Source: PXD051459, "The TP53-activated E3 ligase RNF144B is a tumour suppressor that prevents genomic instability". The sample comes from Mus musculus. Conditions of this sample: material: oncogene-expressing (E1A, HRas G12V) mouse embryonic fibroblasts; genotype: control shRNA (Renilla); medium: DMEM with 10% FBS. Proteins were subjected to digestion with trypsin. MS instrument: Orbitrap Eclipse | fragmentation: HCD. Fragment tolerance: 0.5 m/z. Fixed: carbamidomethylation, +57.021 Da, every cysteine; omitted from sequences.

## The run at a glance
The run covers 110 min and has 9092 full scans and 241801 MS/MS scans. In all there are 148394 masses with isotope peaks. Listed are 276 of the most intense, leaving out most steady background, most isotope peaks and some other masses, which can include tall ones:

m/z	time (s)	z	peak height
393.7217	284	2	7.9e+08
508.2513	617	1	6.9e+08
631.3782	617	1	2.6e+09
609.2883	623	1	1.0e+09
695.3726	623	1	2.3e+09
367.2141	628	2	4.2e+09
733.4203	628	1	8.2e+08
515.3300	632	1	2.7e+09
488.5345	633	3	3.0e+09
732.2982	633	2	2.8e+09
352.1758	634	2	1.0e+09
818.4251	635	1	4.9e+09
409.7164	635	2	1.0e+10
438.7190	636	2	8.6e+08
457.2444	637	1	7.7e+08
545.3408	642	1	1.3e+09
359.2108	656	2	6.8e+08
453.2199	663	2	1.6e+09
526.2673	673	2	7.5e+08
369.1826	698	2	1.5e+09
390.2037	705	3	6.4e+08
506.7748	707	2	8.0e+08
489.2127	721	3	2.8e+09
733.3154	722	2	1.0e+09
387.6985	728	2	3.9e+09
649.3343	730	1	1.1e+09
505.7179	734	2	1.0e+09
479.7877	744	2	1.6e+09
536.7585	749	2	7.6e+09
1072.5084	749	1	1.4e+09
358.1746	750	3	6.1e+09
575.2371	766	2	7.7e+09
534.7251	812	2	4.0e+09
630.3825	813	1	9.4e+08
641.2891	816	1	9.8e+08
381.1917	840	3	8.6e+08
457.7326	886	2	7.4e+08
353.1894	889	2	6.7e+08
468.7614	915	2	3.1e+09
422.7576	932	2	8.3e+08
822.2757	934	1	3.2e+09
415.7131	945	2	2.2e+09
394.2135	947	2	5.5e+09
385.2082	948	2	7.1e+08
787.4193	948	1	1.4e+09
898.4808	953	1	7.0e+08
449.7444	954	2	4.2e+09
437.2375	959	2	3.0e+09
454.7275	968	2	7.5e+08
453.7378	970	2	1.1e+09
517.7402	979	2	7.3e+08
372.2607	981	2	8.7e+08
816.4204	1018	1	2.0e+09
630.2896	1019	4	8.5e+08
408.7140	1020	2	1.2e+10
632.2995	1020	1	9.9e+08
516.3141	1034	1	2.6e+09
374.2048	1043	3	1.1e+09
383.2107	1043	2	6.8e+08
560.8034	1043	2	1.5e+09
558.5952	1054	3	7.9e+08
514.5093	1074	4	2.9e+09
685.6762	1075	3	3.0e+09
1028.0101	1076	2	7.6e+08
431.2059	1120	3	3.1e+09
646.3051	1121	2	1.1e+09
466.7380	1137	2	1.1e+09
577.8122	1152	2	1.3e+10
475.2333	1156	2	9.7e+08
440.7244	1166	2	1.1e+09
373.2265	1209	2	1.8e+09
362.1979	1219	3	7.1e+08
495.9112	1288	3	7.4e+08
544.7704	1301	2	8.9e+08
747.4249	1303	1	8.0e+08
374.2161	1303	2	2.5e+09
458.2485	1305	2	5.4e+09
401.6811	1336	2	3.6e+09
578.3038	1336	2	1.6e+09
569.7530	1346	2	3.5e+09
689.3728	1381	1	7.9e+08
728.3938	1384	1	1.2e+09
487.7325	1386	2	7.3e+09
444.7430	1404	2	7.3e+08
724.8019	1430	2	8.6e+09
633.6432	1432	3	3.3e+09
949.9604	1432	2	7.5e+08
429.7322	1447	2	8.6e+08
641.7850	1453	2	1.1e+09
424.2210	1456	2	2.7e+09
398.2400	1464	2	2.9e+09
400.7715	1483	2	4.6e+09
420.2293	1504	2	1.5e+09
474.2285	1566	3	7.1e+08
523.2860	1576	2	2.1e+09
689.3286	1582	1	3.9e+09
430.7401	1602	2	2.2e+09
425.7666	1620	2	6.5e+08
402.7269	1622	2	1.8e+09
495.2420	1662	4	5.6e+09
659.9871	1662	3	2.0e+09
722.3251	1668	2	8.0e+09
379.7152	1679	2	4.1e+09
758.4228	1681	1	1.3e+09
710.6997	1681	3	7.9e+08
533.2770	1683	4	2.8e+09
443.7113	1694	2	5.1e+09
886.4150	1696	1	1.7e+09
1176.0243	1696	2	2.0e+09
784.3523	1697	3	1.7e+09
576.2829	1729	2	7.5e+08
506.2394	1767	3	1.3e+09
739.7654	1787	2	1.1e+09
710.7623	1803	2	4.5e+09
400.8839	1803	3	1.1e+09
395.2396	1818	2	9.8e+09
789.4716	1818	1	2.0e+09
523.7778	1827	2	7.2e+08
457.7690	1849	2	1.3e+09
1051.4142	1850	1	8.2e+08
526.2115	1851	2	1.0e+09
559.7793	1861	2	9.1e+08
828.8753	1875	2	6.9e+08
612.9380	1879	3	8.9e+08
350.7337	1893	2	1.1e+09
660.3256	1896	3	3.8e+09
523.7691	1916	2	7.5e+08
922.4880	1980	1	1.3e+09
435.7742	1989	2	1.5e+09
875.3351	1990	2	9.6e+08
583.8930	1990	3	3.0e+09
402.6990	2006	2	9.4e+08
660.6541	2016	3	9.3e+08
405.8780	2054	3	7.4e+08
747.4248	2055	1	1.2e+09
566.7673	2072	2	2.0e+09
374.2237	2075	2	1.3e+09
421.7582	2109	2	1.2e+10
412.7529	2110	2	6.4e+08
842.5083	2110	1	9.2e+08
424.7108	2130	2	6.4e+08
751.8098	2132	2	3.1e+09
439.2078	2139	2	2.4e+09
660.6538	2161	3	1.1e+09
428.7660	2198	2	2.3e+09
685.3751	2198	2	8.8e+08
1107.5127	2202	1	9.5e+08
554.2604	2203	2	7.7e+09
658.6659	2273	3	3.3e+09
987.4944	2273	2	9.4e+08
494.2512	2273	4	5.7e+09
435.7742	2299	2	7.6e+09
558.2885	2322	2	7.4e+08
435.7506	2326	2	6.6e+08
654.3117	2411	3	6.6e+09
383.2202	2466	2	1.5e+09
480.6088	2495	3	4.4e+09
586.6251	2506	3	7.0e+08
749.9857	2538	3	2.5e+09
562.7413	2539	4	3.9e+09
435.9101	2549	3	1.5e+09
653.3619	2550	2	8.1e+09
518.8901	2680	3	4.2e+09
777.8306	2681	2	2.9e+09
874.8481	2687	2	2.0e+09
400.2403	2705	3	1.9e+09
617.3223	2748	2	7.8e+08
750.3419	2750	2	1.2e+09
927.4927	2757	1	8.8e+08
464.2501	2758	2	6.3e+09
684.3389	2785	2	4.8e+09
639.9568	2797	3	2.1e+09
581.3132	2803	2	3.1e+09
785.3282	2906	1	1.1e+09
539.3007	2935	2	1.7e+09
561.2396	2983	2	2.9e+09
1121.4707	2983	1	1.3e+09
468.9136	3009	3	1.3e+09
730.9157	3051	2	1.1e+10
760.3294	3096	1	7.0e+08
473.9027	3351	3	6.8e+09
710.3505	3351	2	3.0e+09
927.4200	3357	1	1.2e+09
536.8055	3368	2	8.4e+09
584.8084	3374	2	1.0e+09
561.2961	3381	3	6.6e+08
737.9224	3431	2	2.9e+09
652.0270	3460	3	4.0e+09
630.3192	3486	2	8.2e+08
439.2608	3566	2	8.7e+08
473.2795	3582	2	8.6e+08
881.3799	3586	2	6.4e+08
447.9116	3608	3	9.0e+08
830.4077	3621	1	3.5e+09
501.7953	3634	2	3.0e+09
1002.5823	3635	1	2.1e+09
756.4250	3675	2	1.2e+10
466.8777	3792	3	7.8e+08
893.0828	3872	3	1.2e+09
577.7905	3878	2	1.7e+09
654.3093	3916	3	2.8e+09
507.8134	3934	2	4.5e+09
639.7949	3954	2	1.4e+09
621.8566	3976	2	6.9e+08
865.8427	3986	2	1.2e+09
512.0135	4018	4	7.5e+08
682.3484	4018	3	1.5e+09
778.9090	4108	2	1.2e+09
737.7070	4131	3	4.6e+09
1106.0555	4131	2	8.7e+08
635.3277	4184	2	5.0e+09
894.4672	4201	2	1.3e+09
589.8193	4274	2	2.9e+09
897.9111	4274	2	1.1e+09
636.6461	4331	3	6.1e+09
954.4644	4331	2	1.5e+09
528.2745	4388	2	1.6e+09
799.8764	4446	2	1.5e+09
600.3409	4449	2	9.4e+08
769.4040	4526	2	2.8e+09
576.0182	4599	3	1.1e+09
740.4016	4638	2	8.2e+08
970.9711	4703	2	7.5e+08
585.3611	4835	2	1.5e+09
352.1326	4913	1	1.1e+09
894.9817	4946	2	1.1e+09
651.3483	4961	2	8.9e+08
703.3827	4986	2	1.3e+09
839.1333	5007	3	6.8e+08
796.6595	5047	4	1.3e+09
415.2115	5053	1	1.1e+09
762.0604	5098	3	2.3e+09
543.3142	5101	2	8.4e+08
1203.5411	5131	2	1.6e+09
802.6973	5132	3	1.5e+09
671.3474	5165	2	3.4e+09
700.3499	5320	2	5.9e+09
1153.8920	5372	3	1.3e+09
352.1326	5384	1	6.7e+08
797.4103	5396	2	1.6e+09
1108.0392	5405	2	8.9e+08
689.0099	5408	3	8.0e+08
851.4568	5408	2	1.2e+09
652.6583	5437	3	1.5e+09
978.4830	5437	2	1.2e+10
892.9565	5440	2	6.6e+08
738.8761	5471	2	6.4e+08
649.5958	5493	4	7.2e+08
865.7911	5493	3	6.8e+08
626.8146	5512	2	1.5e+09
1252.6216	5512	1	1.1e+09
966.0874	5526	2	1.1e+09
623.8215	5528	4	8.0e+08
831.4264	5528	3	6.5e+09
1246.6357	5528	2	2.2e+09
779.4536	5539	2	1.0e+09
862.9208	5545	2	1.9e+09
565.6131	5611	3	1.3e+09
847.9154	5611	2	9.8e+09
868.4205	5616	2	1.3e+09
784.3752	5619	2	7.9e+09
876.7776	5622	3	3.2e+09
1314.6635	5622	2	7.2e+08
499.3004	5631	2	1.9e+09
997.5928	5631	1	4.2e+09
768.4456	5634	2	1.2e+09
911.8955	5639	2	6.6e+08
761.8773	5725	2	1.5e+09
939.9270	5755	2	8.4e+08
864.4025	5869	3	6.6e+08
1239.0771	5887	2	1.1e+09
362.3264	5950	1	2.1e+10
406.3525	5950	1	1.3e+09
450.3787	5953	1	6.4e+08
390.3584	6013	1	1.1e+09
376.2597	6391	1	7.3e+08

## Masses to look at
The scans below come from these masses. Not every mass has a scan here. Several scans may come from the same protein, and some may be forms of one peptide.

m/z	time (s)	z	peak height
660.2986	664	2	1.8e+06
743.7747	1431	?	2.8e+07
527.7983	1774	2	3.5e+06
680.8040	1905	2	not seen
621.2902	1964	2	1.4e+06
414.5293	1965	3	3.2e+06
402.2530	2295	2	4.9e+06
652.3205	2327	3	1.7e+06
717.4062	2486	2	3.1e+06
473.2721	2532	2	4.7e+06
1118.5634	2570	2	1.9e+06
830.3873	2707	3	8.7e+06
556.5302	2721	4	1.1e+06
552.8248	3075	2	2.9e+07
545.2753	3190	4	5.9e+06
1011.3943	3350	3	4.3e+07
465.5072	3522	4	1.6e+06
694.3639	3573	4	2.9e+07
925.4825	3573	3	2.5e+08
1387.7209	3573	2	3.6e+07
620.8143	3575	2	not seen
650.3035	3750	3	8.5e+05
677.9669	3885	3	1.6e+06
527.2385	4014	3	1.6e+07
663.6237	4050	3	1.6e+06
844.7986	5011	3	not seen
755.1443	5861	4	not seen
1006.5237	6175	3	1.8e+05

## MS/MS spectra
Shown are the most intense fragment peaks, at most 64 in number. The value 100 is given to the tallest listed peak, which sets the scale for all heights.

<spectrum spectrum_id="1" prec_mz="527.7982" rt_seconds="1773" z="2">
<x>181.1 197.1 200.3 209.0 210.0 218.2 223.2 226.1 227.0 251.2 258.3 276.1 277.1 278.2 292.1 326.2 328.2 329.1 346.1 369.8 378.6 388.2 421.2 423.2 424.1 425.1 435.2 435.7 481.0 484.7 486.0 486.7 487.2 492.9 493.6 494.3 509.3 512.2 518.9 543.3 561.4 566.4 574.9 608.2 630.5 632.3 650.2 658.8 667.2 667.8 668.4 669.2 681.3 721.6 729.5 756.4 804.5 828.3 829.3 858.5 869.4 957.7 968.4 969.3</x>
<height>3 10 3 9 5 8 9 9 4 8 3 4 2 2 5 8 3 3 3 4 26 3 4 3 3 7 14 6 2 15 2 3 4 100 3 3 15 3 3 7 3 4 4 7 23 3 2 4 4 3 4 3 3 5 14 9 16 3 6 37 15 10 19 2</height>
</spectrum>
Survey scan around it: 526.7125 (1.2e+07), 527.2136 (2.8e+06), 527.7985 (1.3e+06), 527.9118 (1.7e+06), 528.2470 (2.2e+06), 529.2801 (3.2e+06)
Suggested sequence: PVEVSPAVTR, 99%
Peak identities: {"197.1": "b2", "258.3": "y2-H2O", "276.1": "y2", "326.2": "b3", "494.3": "b5-H2O", "512.2": "b5", "543.3": "y5", "630.5": "y6", "729.5": "y7", "858.5": "y8", "957.7": "y9"}

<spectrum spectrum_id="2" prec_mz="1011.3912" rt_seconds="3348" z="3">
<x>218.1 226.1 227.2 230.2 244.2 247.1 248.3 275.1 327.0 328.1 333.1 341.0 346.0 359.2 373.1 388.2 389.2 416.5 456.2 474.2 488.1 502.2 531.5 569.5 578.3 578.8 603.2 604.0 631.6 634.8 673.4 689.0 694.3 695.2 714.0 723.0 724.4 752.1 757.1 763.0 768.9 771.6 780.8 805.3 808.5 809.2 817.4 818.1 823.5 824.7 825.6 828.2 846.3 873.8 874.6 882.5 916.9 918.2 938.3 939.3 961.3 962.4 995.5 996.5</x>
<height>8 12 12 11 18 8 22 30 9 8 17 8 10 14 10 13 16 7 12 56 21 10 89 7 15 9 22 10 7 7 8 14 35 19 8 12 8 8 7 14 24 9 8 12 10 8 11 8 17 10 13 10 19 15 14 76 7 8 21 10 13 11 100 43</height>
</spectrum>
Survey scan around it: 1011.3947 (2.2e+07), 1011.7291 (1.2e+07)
Suggested sequence: DKEDDGGEDDDANCN(deam)LICGDEYGPETK, 40%; alternatively DKEDDGGEDDDAN(deam)CNLICGDEYGPETK, 25%; alternatively DKEDDGGEDDDANCNLICGDEYGPETK picked at isotope +1, 25%
Peak identities, assuming the first: {"226.1": "b2-H2O", "230.2": "y2-H2O", "244.2": "b2", "248.3": "y2", "359.2": "b7^2+ or y3-H2O", "373.1": "b3", "456.2": "y4-H2O", "474.2": "y4", "488.1": "b4", "531.5": "y5", "578.3": "y10^2+", "603.2": "b5", "631.6": "b12^2+", "634.8": "y11^2+", "689.0": "b13^2+", "694.3": "y6", "695.2": "y6 13C", "768.9": "b14^2+", "817.4": "b15-H2O^2+", "823.5": "y7", "824.7": "y7 13C", "846.3": "b8", "882.5": "b16^2+", "938.3": "y8", "961.3": "b9", "995.5": "y9", "996.5": "y9 13C"}

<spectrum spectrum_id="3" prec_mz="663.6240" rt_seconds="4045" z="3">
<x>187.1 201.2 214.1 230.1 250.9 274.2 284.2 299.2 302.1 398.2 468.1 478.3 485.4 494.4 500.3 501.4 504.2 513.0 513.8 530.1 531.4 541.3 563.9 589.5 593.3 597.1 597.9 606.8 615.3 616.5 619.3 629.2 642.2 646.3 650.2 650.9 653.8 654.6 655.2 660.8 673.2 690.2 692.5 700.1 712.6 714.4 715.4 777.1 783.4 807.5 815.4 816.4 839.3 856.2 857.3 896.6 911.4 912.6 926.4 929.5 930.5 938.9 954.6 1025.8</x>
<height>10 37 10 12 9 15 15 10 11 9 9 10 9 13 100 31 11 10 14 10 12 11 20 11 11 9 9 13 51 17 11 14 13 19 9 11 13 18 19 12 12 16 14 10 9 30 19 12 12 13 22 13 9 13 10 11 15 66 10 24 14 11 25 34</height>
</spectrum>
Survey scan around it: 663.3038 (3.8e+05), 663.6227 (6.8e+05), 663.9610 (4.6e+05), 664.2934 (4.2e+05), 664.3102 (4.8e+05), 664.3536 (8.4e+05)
Suggested sequence: WNDNCPSWNTVDPEVR, 99%
Peak identities: {"274.2": "y2", "500.3": "y4", "501.4": "y4 13C", "530.1": "b4", "615.3": "y5", "673.2": "b5-NH3", "690.2": "b5", "714.4": "y6", "815.4": "y7", "816.4": "y7 13C", "929.5": "y8", "930.5": "y8 13C"}

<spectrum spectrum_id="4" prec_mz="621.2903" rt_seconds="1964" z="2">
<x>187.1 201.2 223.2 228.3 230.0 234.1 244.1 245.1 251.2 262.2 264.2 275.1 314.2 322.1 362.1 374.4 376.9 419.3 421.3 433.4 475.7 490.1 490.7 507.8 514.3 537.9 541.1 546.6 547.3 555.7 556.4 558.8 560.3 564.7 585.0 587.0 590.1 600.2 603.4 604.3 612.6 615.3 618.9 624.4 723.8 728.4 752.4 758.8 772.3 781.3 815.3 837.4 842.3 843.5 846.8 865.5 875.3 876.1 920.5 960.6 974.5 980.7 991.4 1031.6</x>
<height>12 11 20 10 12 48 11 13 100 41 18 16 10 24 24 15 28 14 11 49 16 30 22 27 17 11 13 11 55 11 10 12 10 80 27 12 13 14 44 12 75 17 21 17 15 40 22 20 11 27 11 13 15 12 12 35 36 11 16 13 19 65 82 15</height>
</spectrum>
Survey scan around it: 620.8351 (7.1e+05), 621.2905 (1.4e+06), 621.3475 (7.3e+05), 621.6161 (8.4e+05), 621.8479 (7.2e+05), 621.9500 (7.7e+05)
Suggested sequence: LHAYDQHLNM, 99%
Peak identities: {"223.2": "a2", "251.2": "b2", "264.2": "y2", "322.1": "b3", "433.4": "b7^2+", "490.1": "b8^2+", "514.3": "y4", "564.7": "y9^2+", "600.2": "b5", "612.6": "precursor-H2O^2+", "728.4": "b6", "865.5": "b7", "920.5": "y7", "991.4": "y8"}

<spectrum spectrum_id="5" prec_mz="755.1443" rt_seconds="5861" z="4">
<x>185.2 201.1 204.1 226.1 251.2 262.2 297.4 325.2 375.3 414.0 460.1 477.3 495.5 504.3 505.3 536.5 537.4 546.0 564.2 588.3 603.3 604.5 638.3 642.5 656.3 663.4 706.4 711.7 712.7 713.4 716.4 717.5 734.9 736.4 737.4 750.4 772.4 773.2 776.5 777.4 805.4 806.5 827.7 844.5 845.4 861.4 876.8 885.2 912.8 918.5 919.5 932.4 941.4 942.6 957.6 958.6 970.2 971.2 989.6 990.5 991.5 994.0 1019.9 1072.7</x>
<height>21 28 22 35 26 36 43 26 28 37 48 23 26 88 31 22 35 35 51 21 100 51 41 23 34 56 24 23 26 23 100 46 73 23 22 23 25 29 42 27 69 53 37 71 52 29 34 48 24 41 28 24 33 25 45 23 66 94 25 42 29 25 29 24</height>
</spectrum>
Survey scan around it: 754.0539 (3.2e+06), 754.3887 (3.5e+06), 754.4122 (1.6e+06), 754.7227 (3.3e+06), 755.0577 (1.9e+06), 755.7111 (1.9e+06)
Suggested sequence: VVHAVEVALATFNAESN(deam)GSYLQLVEISR, 80%; alternatively VVHAVEVALATFN(deam)AESNGSYLQLVEISR, 10%
The fragments leave the site open.
Peak identities, assuming the first: {"204.1": "b4^2+", "262.2": "y2", "375.3": "y3", "460.1": "b9^2+", "495.5": "b10^2+", "504.3": "y4", "505.3": "y4 13C", "546.0": "b11^2+", "603.3": "y5", "706.4": "a7", "716.4": "y6", "717.5": "y6 13C", "776.5": "b15^2+", "805.4": "b8", "844.5": "y7", "918.5": "b9", "919.5": "b9 13C", "957.6": "y8", "958.6": "y8 13C", "989.6": "b10"}

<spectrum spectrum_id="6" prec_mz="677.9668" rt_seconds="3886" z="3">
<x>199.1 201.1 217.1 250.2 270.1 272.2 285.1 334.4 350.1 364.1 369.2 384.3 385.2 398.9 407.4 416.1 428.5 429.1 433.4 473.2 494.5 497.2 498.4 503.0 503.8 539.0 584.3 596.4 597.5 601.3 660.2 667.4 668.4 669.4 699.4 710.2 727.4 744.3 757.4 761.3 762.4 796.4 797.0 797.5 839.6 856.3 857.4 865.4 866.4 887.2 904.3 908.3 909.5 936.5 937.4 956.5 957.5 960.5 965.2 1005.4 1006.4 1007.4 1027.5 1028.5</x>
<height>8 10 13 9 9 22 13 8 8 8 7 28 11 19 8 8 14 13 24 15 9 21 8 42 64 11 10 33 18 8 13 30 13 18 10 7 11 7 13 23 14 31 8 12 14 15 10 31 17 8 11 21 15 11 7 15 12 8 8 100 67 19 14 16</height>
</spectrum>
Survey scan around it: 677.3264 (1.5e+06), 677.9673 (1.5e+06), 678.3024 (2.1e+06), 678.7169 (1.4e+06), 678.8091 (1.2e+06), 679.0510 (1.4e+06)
Suggested sequence: FHVIVAECAPFCQGHEM, 99%
Peak identities: {"285.1": "b2", "334.4": "b6^2+", "384.3": "b3", "398.9": "b7^2+", "416.1": "y3", "473.2": "y4", "497.2": "b4", "498.4": "b4 13C", "503.0": "y8^2+", "539.0": "y9^2+", "596.4": "b5", "601.3": "y5", "667.4": "b6", "668.4": "b6 13C", "744.3": "y6-NH3", "761.3": "y6", "762.4": "y6 13C", "796.4": "b7", "865.4": "y15-H2O^2+", "908.3": "y7", "909.5": "y7 13C", "956.5": "b8", "957.5": "b8 13C", "1005.4": "y8", "1006.4": "y8 13C", "1027.5": "b9"}

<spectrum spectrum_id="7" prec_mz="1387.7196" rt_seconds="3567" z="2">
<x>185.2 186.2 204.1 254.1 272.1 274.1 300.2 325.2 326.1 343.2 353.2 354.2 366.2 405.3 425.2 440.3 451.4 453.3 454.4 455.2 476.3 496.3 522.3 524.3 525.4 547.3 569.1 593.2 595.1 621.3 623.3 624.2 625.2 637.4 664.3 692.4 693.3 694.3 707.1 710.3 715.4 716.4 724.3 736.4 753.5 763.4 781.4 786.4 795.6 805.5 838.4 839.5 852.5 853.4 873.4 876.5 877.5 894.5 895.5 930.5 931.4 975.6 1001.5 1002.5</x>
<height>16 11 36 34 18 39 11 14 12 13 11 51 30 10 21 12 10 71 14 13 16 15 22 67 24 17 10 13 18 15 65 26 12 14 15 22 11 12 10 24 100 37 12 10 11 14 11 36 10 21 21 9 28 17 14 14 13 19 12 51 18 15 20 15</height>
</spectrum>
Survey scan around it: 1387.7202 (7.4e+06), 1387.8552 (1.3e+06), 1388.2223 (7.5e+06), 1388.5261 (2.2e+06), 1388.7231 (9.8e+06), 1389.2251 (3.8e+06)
Suggested sequence: LASVPAGGAVAVSAAPGSAAPAAGSAPAAAEEK, 90%
Peak identities: {"185.2": "b2", "254.1": "b3-H2O", "272.1": "b3", "343.2": "a4", "353.2": "b4-H2O", "405.3": "y3", "440.3": "a5", "476.3": "y4", "547.3": "y5", "715.4": "y7", "716.4": "y7 13C", "724.3": "b9", "786.4": "y8", "795.6": "a10", "805.5": "b10-H2O", "873.4": "y9", "876.5": "b11-H2O", "894.5": "b11", "895.5": "b11 13C", "930.5": "y10", "931.4": "y10 13C", "975.6": "b12-H2O", "1001.5": "y11", "1002.5": "y11 13C"}

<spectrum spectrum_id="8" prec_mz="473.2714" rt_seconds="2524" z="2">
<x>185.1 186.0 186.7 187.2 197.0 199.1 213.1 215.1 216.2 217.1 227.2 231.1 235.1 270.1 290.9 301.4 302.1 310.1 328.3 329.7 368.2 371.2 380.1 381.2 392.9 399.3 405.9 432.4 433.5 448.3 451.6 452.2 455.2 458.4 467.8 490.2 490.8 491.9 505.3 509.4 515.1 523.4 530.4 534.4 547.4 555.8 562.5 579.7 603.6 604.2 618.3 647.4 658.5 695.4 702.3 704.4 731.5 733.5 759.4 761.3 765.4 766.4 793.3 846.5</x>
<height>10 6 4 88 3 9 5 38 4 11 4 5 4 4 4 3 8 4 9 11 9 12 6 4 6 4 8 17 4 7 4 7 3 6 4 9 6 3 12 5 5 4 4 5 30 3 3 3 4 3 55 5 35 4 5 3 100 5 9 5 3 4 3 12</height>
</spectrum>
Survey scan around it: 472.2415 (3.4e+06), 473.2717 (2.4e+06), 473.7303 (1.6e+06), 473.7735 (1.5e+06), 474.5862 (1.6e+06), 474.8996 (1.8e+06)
Suggested sequence: TLLAQANSK, 55%; alternatively none of these, 45%
Peak identities: {"187.2": "a2", "215.1": "b2", "217.1": "y2-NH3", "328.3": "b3", "371.2": "a4", "399.3": "b4", "509.4": "b5-H2O", "547.4": "y5", "618.3": "y6", "695.4": "b7-NH3", "731.5": "y7"}

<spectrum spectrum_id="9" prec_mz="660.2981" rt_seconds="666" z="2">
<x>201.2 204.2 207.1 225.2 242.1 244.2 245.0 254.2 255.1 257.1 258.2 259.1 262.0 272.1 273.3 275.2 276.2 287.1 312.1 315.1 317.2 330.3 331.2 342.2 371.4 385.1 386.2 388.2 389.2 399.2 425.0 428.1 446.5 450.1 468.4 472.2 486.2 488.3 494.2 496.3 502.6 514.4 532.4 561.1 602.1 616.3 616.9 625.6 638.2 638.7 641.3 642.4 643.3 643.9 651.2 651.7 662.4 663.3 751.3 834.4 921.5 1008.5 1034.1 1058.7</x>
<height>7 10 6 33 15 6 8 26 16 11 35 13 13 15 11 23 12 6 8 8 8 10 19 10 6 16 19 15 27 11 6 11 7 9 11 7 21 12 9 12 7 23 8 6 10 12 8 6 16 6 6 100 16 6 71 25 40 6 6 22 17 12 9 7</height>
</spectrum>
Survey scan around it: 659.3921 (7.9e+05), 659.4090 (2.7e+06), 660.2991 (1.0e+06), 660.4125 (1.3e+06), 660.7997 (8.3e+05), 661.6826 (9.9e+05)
Suggested sequence: HSSSSPVSGTMDK, 99%
Peak identities: {"207.1": "b2-H2O", "225.2": "b2", "244.2": "y2-H2O", "262.0": "y2", "312.1": "b3", "399.2": "b4", "486.2": "b5", "494.2": "y4", "638.2": "y6", "651.2": "precursor-H2O^2+", "751.3": "b8-H2O", "834.4": "y8", "921.5": "y9", "1008.5": "y10", "1058.7": "b11"}

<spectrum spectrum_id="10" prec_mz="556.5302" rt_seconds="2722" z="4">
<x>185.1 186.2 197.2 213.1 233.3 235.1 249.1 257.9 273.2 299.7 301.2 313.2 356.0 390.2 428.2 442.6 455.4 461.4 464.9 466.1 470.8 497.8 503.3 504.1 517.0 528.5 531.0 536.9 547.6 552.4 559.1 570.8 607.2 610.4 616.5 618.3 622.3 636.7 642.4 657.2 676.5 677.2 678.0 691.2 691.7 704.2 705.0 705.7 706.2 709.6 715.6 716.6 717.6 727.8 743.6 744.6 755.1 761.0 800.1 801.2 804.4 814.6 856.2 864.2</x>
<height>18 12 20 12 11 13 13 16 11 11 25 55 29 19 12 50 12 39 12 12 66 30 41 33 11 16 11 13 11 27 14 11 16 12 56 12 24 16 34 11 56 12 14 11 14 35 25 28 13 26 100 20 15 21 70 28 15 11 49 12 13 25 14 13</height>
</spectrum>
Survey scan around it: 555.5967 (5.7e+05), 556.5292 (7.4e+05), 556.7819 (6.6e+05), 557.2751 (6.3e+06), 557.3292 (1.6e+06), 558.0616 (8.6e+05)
Suggested sequence: PVYHQLSDCGDHVVIINTR, 99%
Peak identities: {"197.2": "b2", "313.2": "b5^2+", "390.2": "y3", "470.8": "b8^2+ or b12^3+", "503.3": "y4", "552.4": "precursor-H2O^4+", "616.5": "y5", "642.4": "y11^2+", "676.5": "y17^3+", "715.6": "y6", "716.6": "y6 13C", "743.6": "y13^2+", "755.1": "b13^2+", "800.1": "y14^2+", "804.4": "b14^2+", "814.6": "y7", "864.2": "y15^2+"}

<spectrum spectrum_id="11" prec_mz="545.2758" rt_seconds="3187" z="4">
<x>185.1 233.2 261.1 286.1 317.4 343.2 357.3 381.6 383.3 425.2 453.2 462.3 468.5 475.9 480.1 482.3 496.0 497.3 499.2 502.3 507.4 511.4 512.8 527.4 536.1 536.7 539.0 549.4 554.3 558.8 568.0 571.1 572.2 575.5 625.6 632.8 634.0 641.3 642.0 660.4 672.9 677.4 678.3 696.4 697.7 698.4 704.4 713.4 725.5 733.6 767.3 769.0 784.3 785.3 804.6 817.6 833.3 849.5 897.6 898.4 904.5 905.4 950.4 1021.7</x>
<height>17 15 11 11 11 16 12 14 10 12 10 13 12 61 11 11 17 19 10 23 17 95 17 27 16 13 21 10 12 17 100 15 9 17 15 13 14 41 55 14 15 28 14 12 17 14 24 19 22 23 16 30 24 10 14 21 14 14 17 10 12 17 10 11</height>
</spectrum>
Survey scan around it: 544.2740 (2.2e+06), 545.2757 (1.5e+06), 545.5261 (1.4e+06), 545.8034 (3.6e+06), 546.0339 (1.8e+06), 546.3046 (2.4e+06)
Suggested sequence: AAGAGNEAAALFLATSGAHANHR, 99%
Peak identities: {"425.2": "b6-NH3 or y8^2+", "475.9": "y9^2+", "497.3": "y4", "511.4": "y10^2+", "568.0": "y11^2+", "571.1": "b7", "641.3": "y12^2+", "713.4": "b9", "733.6": "y14^2+", "767.3": "b10-NH3", "769.0": "y15^2+", "784.3": "b10", "785.3": "b10 13C", "804.6": "y16^2+", "849.5": "y8", "897.6": "b11", "898.4": "b11 13C", "950.4": "y9", "1021.7": "y10"}

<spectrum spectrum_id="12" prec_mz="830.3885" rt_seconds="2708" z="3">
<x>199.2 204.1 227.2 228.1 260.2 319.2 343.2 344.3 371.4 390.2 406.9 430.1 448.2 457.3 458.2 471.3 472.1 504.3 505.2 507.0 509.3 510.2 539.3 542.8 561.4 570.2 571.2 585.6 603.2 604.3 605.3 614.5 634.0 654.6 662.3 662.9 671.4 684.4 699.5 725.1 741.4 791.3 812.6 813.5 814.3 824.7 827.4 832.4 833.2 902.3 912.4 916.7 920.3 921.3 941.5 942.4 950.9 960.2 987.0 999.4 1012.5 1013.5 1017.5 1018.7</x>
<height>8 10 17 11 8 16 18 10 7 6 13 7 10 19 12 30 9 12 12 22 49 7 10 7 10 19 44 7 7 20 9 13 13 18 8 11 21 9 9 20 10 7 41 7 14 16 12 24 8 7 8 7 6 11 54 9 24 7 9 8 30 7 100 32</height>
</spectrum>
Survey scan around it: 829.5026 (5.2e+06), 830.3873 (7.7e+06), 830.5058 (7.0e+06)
Suggested sequence: RSVPVDSAEAQSGGMPEETLEN(deam)GK, 98%
Peak identities: {"204.1": "y2", "319.2": "y3", "343.2": "b3", "371.4": "b7^2+", "406.9": "b8^2+", "448.2": "y4", "471.3": "b9^2+", "507.0": "b10^2+", "509.3": "y9^2+", "539.3": "b5", "561.4": "y5", "571.2": "b11^2+", "603.2": "y11^2+", "614.5": "b12^2+", "634.0": "b13-H2O^2+", "662.3": "y6 or b14-H2O^2+", "671.4": "b14^2+", "741.4": "b7", "812.6": "b8", "813.5": "b8 13C", "824.7": "precursor-H2O^3+", "920.3": "y8", "941.5": "b9", "942.4": "b9 13C", "1012.5": "b10", "1013.5": "b10 13C", "1017.5": "y9", "1018.7": "y9 13C"}

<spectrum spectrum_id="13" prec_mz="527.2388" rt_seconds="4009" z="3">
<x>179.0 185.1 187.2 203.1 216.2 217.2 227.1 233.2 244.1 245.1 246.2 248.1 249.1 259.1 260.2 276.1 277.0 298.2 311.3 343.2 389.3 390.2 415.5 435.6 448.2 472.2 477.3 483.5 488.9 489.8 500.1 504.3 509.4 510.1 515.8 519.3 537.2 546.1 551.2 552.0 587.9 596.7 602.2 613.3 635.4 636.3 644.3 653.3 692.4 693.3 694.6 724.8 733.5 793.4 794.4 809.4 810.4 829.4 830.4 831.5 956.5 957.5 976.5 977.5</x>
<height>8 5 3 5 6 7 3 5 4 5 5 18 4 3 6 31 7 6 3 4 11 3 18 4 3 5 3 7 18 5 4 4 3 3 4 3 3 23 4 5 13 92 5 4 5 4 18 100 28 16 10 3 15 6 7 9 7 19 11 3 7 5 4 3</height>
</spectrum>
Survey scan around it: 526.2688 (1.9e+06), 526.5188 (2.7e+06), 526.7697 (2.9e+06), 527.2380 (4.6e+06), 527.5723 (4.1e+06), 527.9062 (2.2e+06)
Suggested sequence: NCLTN(deam)FHGMDLTR, 75%; alternatively N(deam)CLTNFHGMDLTR, 15%
The fragments leave the site open.
Peak identities, assuming the first: {"276.1": "y2", "389.3": "y3", "390.2": "y3 13C", "415.5": "y7^2+", "488.9": "y8^2+", "504.3": "y4", "546.1": "y9^2+", "596.7": "y10^2+ or b10^2+", "635.4": "y5", "692.4": "y6", "693.3": "y6 13C", "733.5": "y12^2+", "829.4": "y7", "830.4": "y7 13C", "976.5": "y8", "977.5": "y8 13C"}

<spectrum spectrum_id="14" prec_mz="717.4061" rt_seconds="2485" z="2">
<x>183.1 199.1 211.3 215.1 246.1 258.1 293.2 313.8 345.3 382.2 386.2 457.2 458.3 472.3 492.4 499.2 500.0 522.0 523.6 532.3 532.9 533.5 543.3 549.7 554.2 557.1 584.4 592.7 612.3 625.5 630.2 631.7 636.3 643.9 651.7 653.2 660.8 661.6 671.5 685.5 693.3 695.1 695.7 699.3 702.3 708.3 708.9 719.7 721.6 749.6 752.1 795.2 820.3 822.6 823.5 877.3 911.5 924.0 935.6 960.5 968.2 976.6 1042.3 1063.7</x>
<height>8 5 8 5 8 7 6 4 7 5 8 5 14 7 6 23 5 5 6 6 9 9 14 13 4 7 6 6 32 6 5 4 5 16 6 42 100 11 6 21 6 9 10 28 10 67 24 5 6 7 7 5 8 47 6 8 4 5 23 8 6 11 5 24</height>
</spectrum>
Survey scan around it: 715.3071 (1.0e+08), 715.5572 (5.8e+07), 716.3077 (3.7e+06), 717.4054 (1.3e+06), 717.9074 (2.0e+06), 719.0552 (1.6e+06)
Suggested sequence: LPCQLHQVIVAR, 99%
Peak identities: {"183.1": "a2", "211.3": "b2", "246.1": "y2", "345.3": "y3", "458.3": "y4", "499.2": "b4", "500.0": "b4 13C", "532.3": "y9^2+", "584.4": "a5", "612.3": "b5", "660.8": "y11^2+", "685.5": "y6", "708.3": "precursor-H2O^2+", "822.6": "y7", "823.5": "y7 13C", "877.3": "b7", "935.6": "y8", "976.6": "b8", "1063.7": "y9"}

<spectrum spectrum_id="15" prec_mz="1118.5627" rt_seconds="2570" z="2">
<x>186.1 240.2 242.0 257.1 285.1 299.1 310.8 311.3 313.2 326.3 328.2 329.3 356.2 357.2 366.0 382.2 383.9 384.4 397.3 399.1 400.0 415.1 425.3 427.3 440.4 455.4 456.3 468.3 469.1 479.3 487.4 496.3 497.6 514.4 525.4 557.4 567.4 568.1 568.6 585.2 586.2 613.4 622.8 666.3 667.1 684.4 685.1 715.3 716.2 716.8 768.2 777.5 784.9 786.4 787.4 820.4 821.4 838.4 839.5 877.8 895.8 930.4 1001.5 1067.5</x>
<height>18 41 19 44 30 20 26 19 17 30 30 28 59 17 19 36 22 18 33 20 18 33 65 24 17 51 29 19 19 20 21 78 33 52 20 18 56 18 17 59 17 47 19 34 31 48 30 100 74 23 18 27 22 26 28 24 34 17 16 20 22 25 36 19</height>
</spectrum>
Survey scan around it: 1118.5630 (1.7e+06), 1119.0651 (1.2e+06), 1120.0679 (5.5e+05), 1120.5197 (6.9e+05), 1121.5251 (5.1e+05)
Compared with scan 7, the neutral mass is about 538.31 Da lighter. The peaks in common include that scan's y7, y8, y10 and y11. Shifted by that mass: that scan's b9 to 186.1 (b3 here), b11 to 356.2 (b5 here).
Suggested sequence: GGAVAVSAAPGSAAPAAGSAPAAAEEK, 90%
Peak identities: {"186.1": "b3", "285.1": "b4", "328.2": "a5", "356.2": "b5", "357.2": "b5 13C", "427.3": "a6", "455.4": "b6", "613.4": "b8", "684.4": "b9", "715.3": "y7", "786.4": "y8", "820.4": "b11-H2O", "838.4": "b11", "930.4": "y10", "1001.5": "y11", "1067.5": "b14"}

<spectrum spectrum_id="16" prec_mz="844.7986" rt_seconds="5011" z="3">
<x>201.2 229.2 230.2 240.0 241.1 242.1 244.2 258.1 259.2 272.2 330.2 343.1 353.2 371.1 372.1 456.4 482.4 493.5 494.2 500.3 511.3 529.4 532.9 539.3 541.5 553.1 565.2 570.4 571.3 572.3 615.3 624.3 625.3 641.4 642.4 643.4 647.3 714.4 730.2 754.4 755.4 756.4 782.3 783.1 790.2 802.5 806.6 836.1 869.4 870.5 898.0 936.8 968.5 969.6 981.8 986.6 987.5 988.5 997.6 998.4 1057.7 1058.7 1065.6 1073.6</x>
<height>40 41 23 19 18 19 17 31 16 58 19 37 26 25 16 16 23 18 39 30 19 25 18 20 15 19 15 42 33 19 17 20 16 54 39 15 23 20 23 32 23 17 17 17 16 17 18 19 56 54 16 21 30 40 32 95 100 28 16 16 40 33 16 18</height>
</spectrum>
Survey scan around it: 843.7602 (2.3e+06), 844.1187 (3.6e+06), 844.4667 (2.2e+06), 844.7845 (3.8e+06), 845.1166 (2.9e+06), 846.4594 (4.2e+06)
Suggested sequence: AAARAHDEPPGLLAPPARALGLDPR, 65%; alternatively none of these, 35%
Peak identities: {"272.2": "y2", "353.2": "b4-NH3", "500.3": "y4", "539.3": "y5-H2O", "754.4": "b23^3+", "968.5": "y9", "998.4": "b10-H2O", "1065.6": "y10", "1073.6": "b11 or b22^2+"}

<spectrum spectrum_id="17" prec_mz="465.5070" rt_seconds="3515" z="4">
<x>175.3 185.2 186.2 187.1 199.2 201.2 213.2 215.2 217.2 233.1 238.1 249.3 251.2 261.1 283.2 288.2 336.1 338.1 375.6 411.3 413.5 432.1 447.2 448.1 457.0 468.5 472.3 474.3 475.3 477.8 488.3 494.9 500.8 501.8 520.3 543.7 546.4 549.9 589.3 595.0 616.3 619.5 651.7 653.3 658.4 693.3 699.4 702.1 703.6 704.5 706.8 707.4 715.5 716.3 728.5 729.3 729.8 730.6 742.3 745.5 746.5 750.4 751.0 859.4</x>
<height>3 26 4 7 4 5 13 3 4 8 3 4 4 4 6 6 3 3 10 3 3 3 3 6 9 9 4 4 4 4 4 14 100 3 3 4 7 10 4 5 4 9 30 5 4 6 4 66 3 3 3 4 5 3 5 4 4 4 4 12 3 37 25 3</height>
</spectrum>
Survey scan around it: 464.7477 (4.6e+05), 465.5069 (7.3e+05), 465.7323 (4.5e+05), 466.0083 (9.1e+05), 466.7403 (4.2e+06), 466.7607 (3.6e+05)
Suggested sequence: VLFPTLRPGGFQAHYR, 99%
Peak identities: {"185.2": "a2", "213.2": "b2", "468.5": "y8^2+ or y12^3+", "475.3": "y3", "494.9": "y13-H2O^3+ or y13-NH3^3+", "500.8": "y13^3+", "546.4": "y4", "549.9": "y14^3+", "651.7": "y11^2+", "702.1": "y12^2+", "750.4": "y13^2+"}

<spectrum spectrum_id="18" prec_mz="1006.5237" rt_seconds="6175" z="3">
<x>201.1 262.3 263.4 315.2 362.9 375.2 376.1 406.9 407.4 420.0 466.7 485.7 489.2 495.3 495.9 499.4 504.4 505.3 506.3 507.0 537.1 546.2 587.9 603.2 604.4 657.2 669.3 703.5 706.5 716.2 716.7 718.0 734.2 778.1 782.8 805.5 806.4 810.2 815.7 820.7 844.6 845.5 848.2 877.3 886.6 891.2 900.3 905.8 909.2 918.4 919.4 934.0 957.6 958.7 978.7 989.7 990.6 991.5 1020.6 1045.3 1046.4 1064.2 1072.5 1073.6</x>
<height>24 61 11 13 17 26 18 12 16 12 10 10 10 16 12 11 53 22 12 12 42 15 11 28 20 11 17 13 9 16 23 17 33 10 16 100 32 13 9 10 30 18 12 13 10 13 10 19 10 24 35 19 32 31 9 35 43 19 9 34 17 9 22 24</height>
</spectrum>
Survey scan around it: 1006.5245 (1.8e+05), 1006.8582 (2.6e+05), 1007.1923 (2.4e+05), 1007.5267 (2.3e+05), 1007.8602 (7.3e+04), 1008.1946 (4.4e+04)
Suggested sequence: VVHAVEVALATFNAESN(deam)GSYLQLVEISR, 70%; alternatively VVHAVEVALATFN(deam)AESNGSYLQLVEISR, 25%
The fragments leave the site open.
Peak identities, assuming the first: {"262.3": "y2", "375.2": "y3", "407.4": "b4", "504.4": "y4", "505.3": "y4 13C", "546.2": "b11^2+", "603.2": "y5", "716.7": "y6", "734.2": "y13^2+ or b7", "805.5": "b8", "806.4": "b8 13C", "844.6": "y7", "845.5": "y7 13C", "891.2": "y16^2+", "918.4": "b9", "957.6": "y8", "989.7": "b10"}

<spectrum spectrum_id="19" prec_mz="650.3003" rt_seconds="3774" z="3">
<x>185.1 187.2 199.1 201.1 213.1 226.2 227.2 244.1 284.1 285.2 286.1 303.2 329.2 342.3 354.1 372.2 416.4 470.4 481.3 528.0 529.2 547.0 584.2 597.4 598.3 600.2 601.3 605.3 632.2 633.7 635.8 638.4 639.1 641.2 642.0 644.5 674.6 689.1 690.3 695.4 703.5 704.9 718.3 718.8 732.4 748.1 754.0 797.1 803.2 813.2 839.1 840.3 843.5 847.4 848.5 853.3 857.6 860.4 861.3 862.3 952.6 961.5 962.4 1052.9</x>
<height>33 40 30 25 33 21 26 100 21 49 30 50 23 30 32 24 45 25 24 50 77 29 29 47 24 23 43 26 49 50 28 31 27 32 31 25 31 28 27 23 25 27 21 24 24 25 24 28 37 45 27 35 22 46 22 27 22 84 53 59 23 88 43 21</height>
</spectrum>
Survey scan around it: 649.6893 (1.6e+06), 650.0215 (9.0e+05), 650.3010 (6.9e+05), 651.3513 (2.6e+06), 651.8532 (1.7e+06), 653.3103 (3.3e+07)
Suggested sequence: GSNTDAPDVMTGNCLLQR, 90%
Peak identities: {"285.2": "y2-H2O", "303.2": "y2", "416.4": "y3", "481.3": "y8^2+", "529.2": "y4", "547.0": "y9^2+", "644.5": "precursor-H2O^3+", "689.1": "y5", "803.2": "y6", "860.4": "y7", "861.3": "y7 13C", "961.5": "y8", "962.4": "y8 13C"}

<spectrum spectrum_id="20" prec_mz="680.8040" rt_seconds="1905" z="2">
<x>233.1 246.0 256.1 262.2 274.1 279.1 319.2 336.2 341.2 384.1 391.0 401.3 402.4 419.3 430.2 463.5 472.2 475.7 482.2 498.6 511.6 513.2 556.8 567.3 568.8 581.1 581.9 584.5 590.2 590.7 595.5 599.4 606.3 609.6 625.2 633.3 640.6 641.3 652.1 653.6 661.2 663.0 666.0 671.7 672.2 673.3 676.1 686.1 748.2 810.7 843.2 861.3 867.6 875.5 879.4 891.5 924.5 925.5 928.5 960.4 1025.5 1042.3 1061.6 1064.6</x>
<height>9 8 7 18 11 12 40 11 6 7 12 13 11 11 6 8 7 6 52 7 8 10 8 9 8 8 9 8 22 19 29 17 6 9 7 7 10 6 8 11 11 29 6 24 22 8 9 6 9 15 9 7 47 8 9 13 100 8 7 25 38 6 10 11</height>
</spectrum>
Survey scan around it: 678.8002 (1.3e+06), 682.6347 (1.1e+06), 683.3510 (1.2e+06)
Suggested sequence: YN(deam)GTGGQSIYGDK, 98%
Peak identities: {"262.2": "y2 or b2-NH3", "279.1": "b2", "319.2": "y3", "336.2": "b3", "419.3": "b4-H2O", "482.2": "y4", "513.2": "y10^2+", "595.5": "y5", "599.4": "y12^2+", "661.2": "b7-H2O", "671.7": "precursor-H2O^2+", "810.7": "y7", "861.3": "b9-H2O", "867.6": "y8", "879.4": "b9", "924.5": "y9", "925.5": "y9 13C", "1025.5": "y10", "1042.3": "b10", "1064.6": "y11-H2O"}

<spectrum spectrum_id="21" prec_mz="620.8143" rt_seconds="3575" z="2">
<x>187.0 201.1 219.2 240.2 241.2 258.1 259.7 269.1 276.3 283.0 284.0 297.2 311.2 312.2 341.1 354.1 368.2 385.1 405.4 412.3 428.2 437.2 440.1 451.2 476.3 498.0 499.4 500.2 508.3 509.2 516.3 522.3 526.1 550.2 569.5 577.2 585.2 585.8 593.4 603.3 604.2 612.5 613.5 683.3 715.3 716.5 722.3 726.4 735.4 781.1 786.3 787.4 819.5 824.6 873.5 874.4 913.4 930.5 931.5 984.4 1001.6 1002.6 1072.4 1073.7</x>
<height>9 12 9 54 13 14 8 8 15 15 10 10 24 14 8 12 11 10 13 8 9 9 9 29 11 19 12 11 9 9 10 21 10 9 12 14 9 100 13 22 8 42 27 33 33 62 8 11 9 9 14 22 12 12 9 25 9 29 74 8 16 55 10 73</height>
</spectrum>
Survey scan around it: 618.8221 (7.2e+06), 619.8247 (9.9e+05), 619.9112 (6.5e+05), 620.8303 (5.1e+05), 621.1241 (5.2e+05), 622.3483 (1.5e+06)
Against scan 15, the neutral mass is about 995.50 Da lighter. The peaks in common include that scan's y7, y8, y10 and y11.
Suggested sequence: APAAGSAPAAAEEK, 99%
Peak identities: {"240.2": "b3", "258.1": "y2-H2O", "276.3": "y2", "311.2": "b4", "368.2": "b5", "405.4": "y3", "437.2": "b6-H2O or y9^2+", "476.3": "y4", "508.3": "b7-H2O", "526.1": "b7", "715.3": "y7", "786.3": "y8", "873.5": "y9", "913.4": "y10-NH3", "930.5": "y10", "984.4": "y11-NH3", "1001.6": "y11", "1072.4": "y12"}

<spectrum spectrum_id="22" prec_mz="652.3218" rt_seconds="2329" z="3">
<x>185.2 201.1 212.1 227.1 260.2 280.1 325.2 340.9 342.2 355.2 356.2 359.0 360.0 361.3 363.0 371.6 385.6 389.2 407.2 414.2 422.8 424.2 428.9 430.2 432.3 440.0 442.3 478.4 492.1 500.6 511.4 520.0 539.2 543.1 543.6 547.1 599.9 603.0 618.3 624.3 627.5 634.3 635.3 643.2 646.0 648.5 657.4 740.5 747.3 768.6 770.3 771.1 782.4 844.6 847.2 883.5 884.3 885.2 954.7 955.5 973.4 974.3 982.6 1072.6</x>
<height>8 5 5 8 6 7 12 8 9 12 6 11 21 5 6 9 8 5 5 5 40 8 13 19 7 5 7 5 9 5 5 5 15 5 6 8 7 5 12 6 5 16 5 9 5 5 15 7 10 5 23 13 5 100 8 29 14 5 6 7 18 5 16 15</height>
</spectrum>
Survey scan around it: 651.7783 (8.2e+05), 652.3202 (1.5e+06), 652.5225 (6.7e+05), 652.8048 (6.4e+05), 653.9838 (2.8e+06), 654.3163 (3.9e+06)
Suggested sequence: ERQENILVEPEADEQR, 99%
Peak identities: {"385.6": "b6^2+", "422.8": "y7^2+", "432.3": "y3", "442.3": "b7^2+", "492.1": "b8^2+", "618.3": "y5", "657.4": "b5", "747.3": "y6", "770.3": "b6", "771.1": "b6 13C", "844.6": "y7", "883.5": "b7", "973.4": "y8", "974.3": "y8 13C", "982.6": "b8", "1072.6": "y9"}

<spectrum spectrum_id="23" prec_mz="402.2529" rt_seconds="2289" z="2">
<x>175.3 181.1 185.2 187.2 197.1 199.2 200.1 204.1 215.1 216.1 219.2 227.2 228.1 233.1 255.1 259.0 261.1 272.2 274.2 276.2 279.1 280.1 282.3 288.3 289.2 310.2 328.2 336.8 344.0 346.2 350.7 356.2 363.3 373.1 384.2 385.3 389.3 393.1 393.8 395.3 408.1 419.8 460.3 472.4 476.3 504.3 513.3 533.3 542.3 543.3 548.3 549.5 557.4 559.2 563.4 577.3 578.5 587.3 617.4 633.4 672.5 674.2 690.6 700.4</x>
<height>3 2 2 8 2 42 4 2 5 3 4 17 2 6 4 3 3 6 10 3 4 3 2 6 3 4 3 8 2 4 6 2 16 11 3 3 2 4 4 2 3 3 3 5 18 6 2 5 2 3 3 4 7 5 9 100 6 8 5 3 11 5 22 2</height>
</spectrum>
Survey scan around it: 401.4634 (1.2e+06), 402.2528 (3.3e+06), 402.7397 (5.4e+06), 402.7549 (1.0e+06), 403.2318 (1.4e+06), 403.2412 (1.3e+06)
Suggested sequence: LLTLSTR, 98%
Peak identities: {"199.2": "a2", "227.2": "b2", "276.2": "y2", "310.2": "b3-H2O", "328.2": "b3", "336.8": "y6-H2O^2+", "363.3": "y3", "476.3": "y4", "577.3": "y5", "578.5": "y5 13C", "672.5": "y6-H2O", "690.6": "y6"}

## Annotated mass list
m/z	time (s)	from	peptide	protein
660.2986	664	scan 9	HSSSSPVSGTMDK	Ranbp2
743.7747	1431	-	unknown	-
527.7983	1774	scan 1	PVEVSPAVTR	Spart
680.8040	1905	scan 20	YN(deam)GTGGQSIYGDK	Ranbp2
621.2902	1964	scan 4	LHAYDQHLNM	Lsm3
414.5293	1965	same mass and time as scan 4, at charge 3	LHAYDQHLNM	Lsm3
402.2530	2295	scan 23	LLTLSTR	Ranbp2
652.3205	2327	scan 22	ERQENILVEPEADEQR	Gins4
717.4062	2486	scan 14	LPCQLHQVIVAR	Capn2
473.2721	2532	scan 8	TLLAQANSK (uncertain)	-
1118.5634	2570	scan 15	GGAVAVSAAPGSAAPAAGSAPAAAEEK	Rplp2
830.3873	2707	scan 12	RSVPVDSAEAQSGGMPEETLEN(deam)GK	Ddx18
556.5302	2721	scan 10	PVYHQLSDCGDHVVIINTR	Mrpl13
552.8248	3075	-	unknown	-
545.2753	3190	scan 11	AAGAGNEAAALFLATSGAHANHR	Ankfy1
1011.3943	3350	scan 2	DKEDDGGEDDDANCN(deam)LICGDEYGPETK (modification uncertain)	Dhx9
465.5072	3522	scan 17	VLFPTLRPGGFQAHYR	Sqstm1
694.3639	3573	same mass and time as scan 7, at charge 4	LASVPAGGAVAVSAAPGSAAPAAGSAPAAAEEK	Rplp2
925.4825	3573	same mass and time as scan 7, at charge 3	LASVPAGGAVAVSAAPGSAAPAAGSAPAAAEEK	Rplp2
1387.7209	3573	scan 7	LASVPAGGAVAVSAAPGSAAPAAGSAPAAAEEK	Rplp2
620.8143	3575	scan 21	APAAGSAPAAAEEK	Rplp2
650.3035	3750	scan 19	GSNTDAPDVMTGNCLLQR	Ankfy1
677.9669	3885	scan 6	FHVIVAECAPFCQGHEM	Eif2b2
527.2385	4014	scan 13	NCLTN(deam)FHGMDLTR (site uncertain)	Rps3a
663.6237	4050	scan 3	WNDNCPSWNTVDPEVR	Capn2
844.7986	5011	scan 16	AAARAHDEPPGLLAPPARALGLDPR (uncertain)	Tfap2e, if the peptide is right
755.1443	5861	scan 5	VVHAVEVALATFNAESN(deam)GSYLQLVEISR (site uncertain)	AHSG of Bos taurus, a contaminant
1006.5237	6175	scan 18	VVHAVEVALATFNAESN(deam)GSYLQLVEISR (site uncertain)	AHSG of Bos taurus, a contaminant

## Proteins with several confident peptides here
- Scans 3 and 14: 2 peptides of Calpain-2 catalytic subunit (Capn2, O08529). These scans cover residues 297-312 and 638-649 of its 700 residues.
- Scans 7, 15 and 21: 3 peptides of Large ribosomal subunit protein P2 (Rplp2, P99027). These scans cover residues 62-94 of its 115 residues.
- Scans 9, 20 and 23: 3 peptides of E3 SUMO-protein ligase RanBP2 (Ranbp2, Q9ERU9). These scans cover residues 244-250, 2637-2649 and 2959-2971 of its 3053 residues.
- Scans 11 and 19: 2 peptides of Rabankyrin-5 (Ankfy1, Q810B6). These scans cover residues 447-487 of its 1169 residues.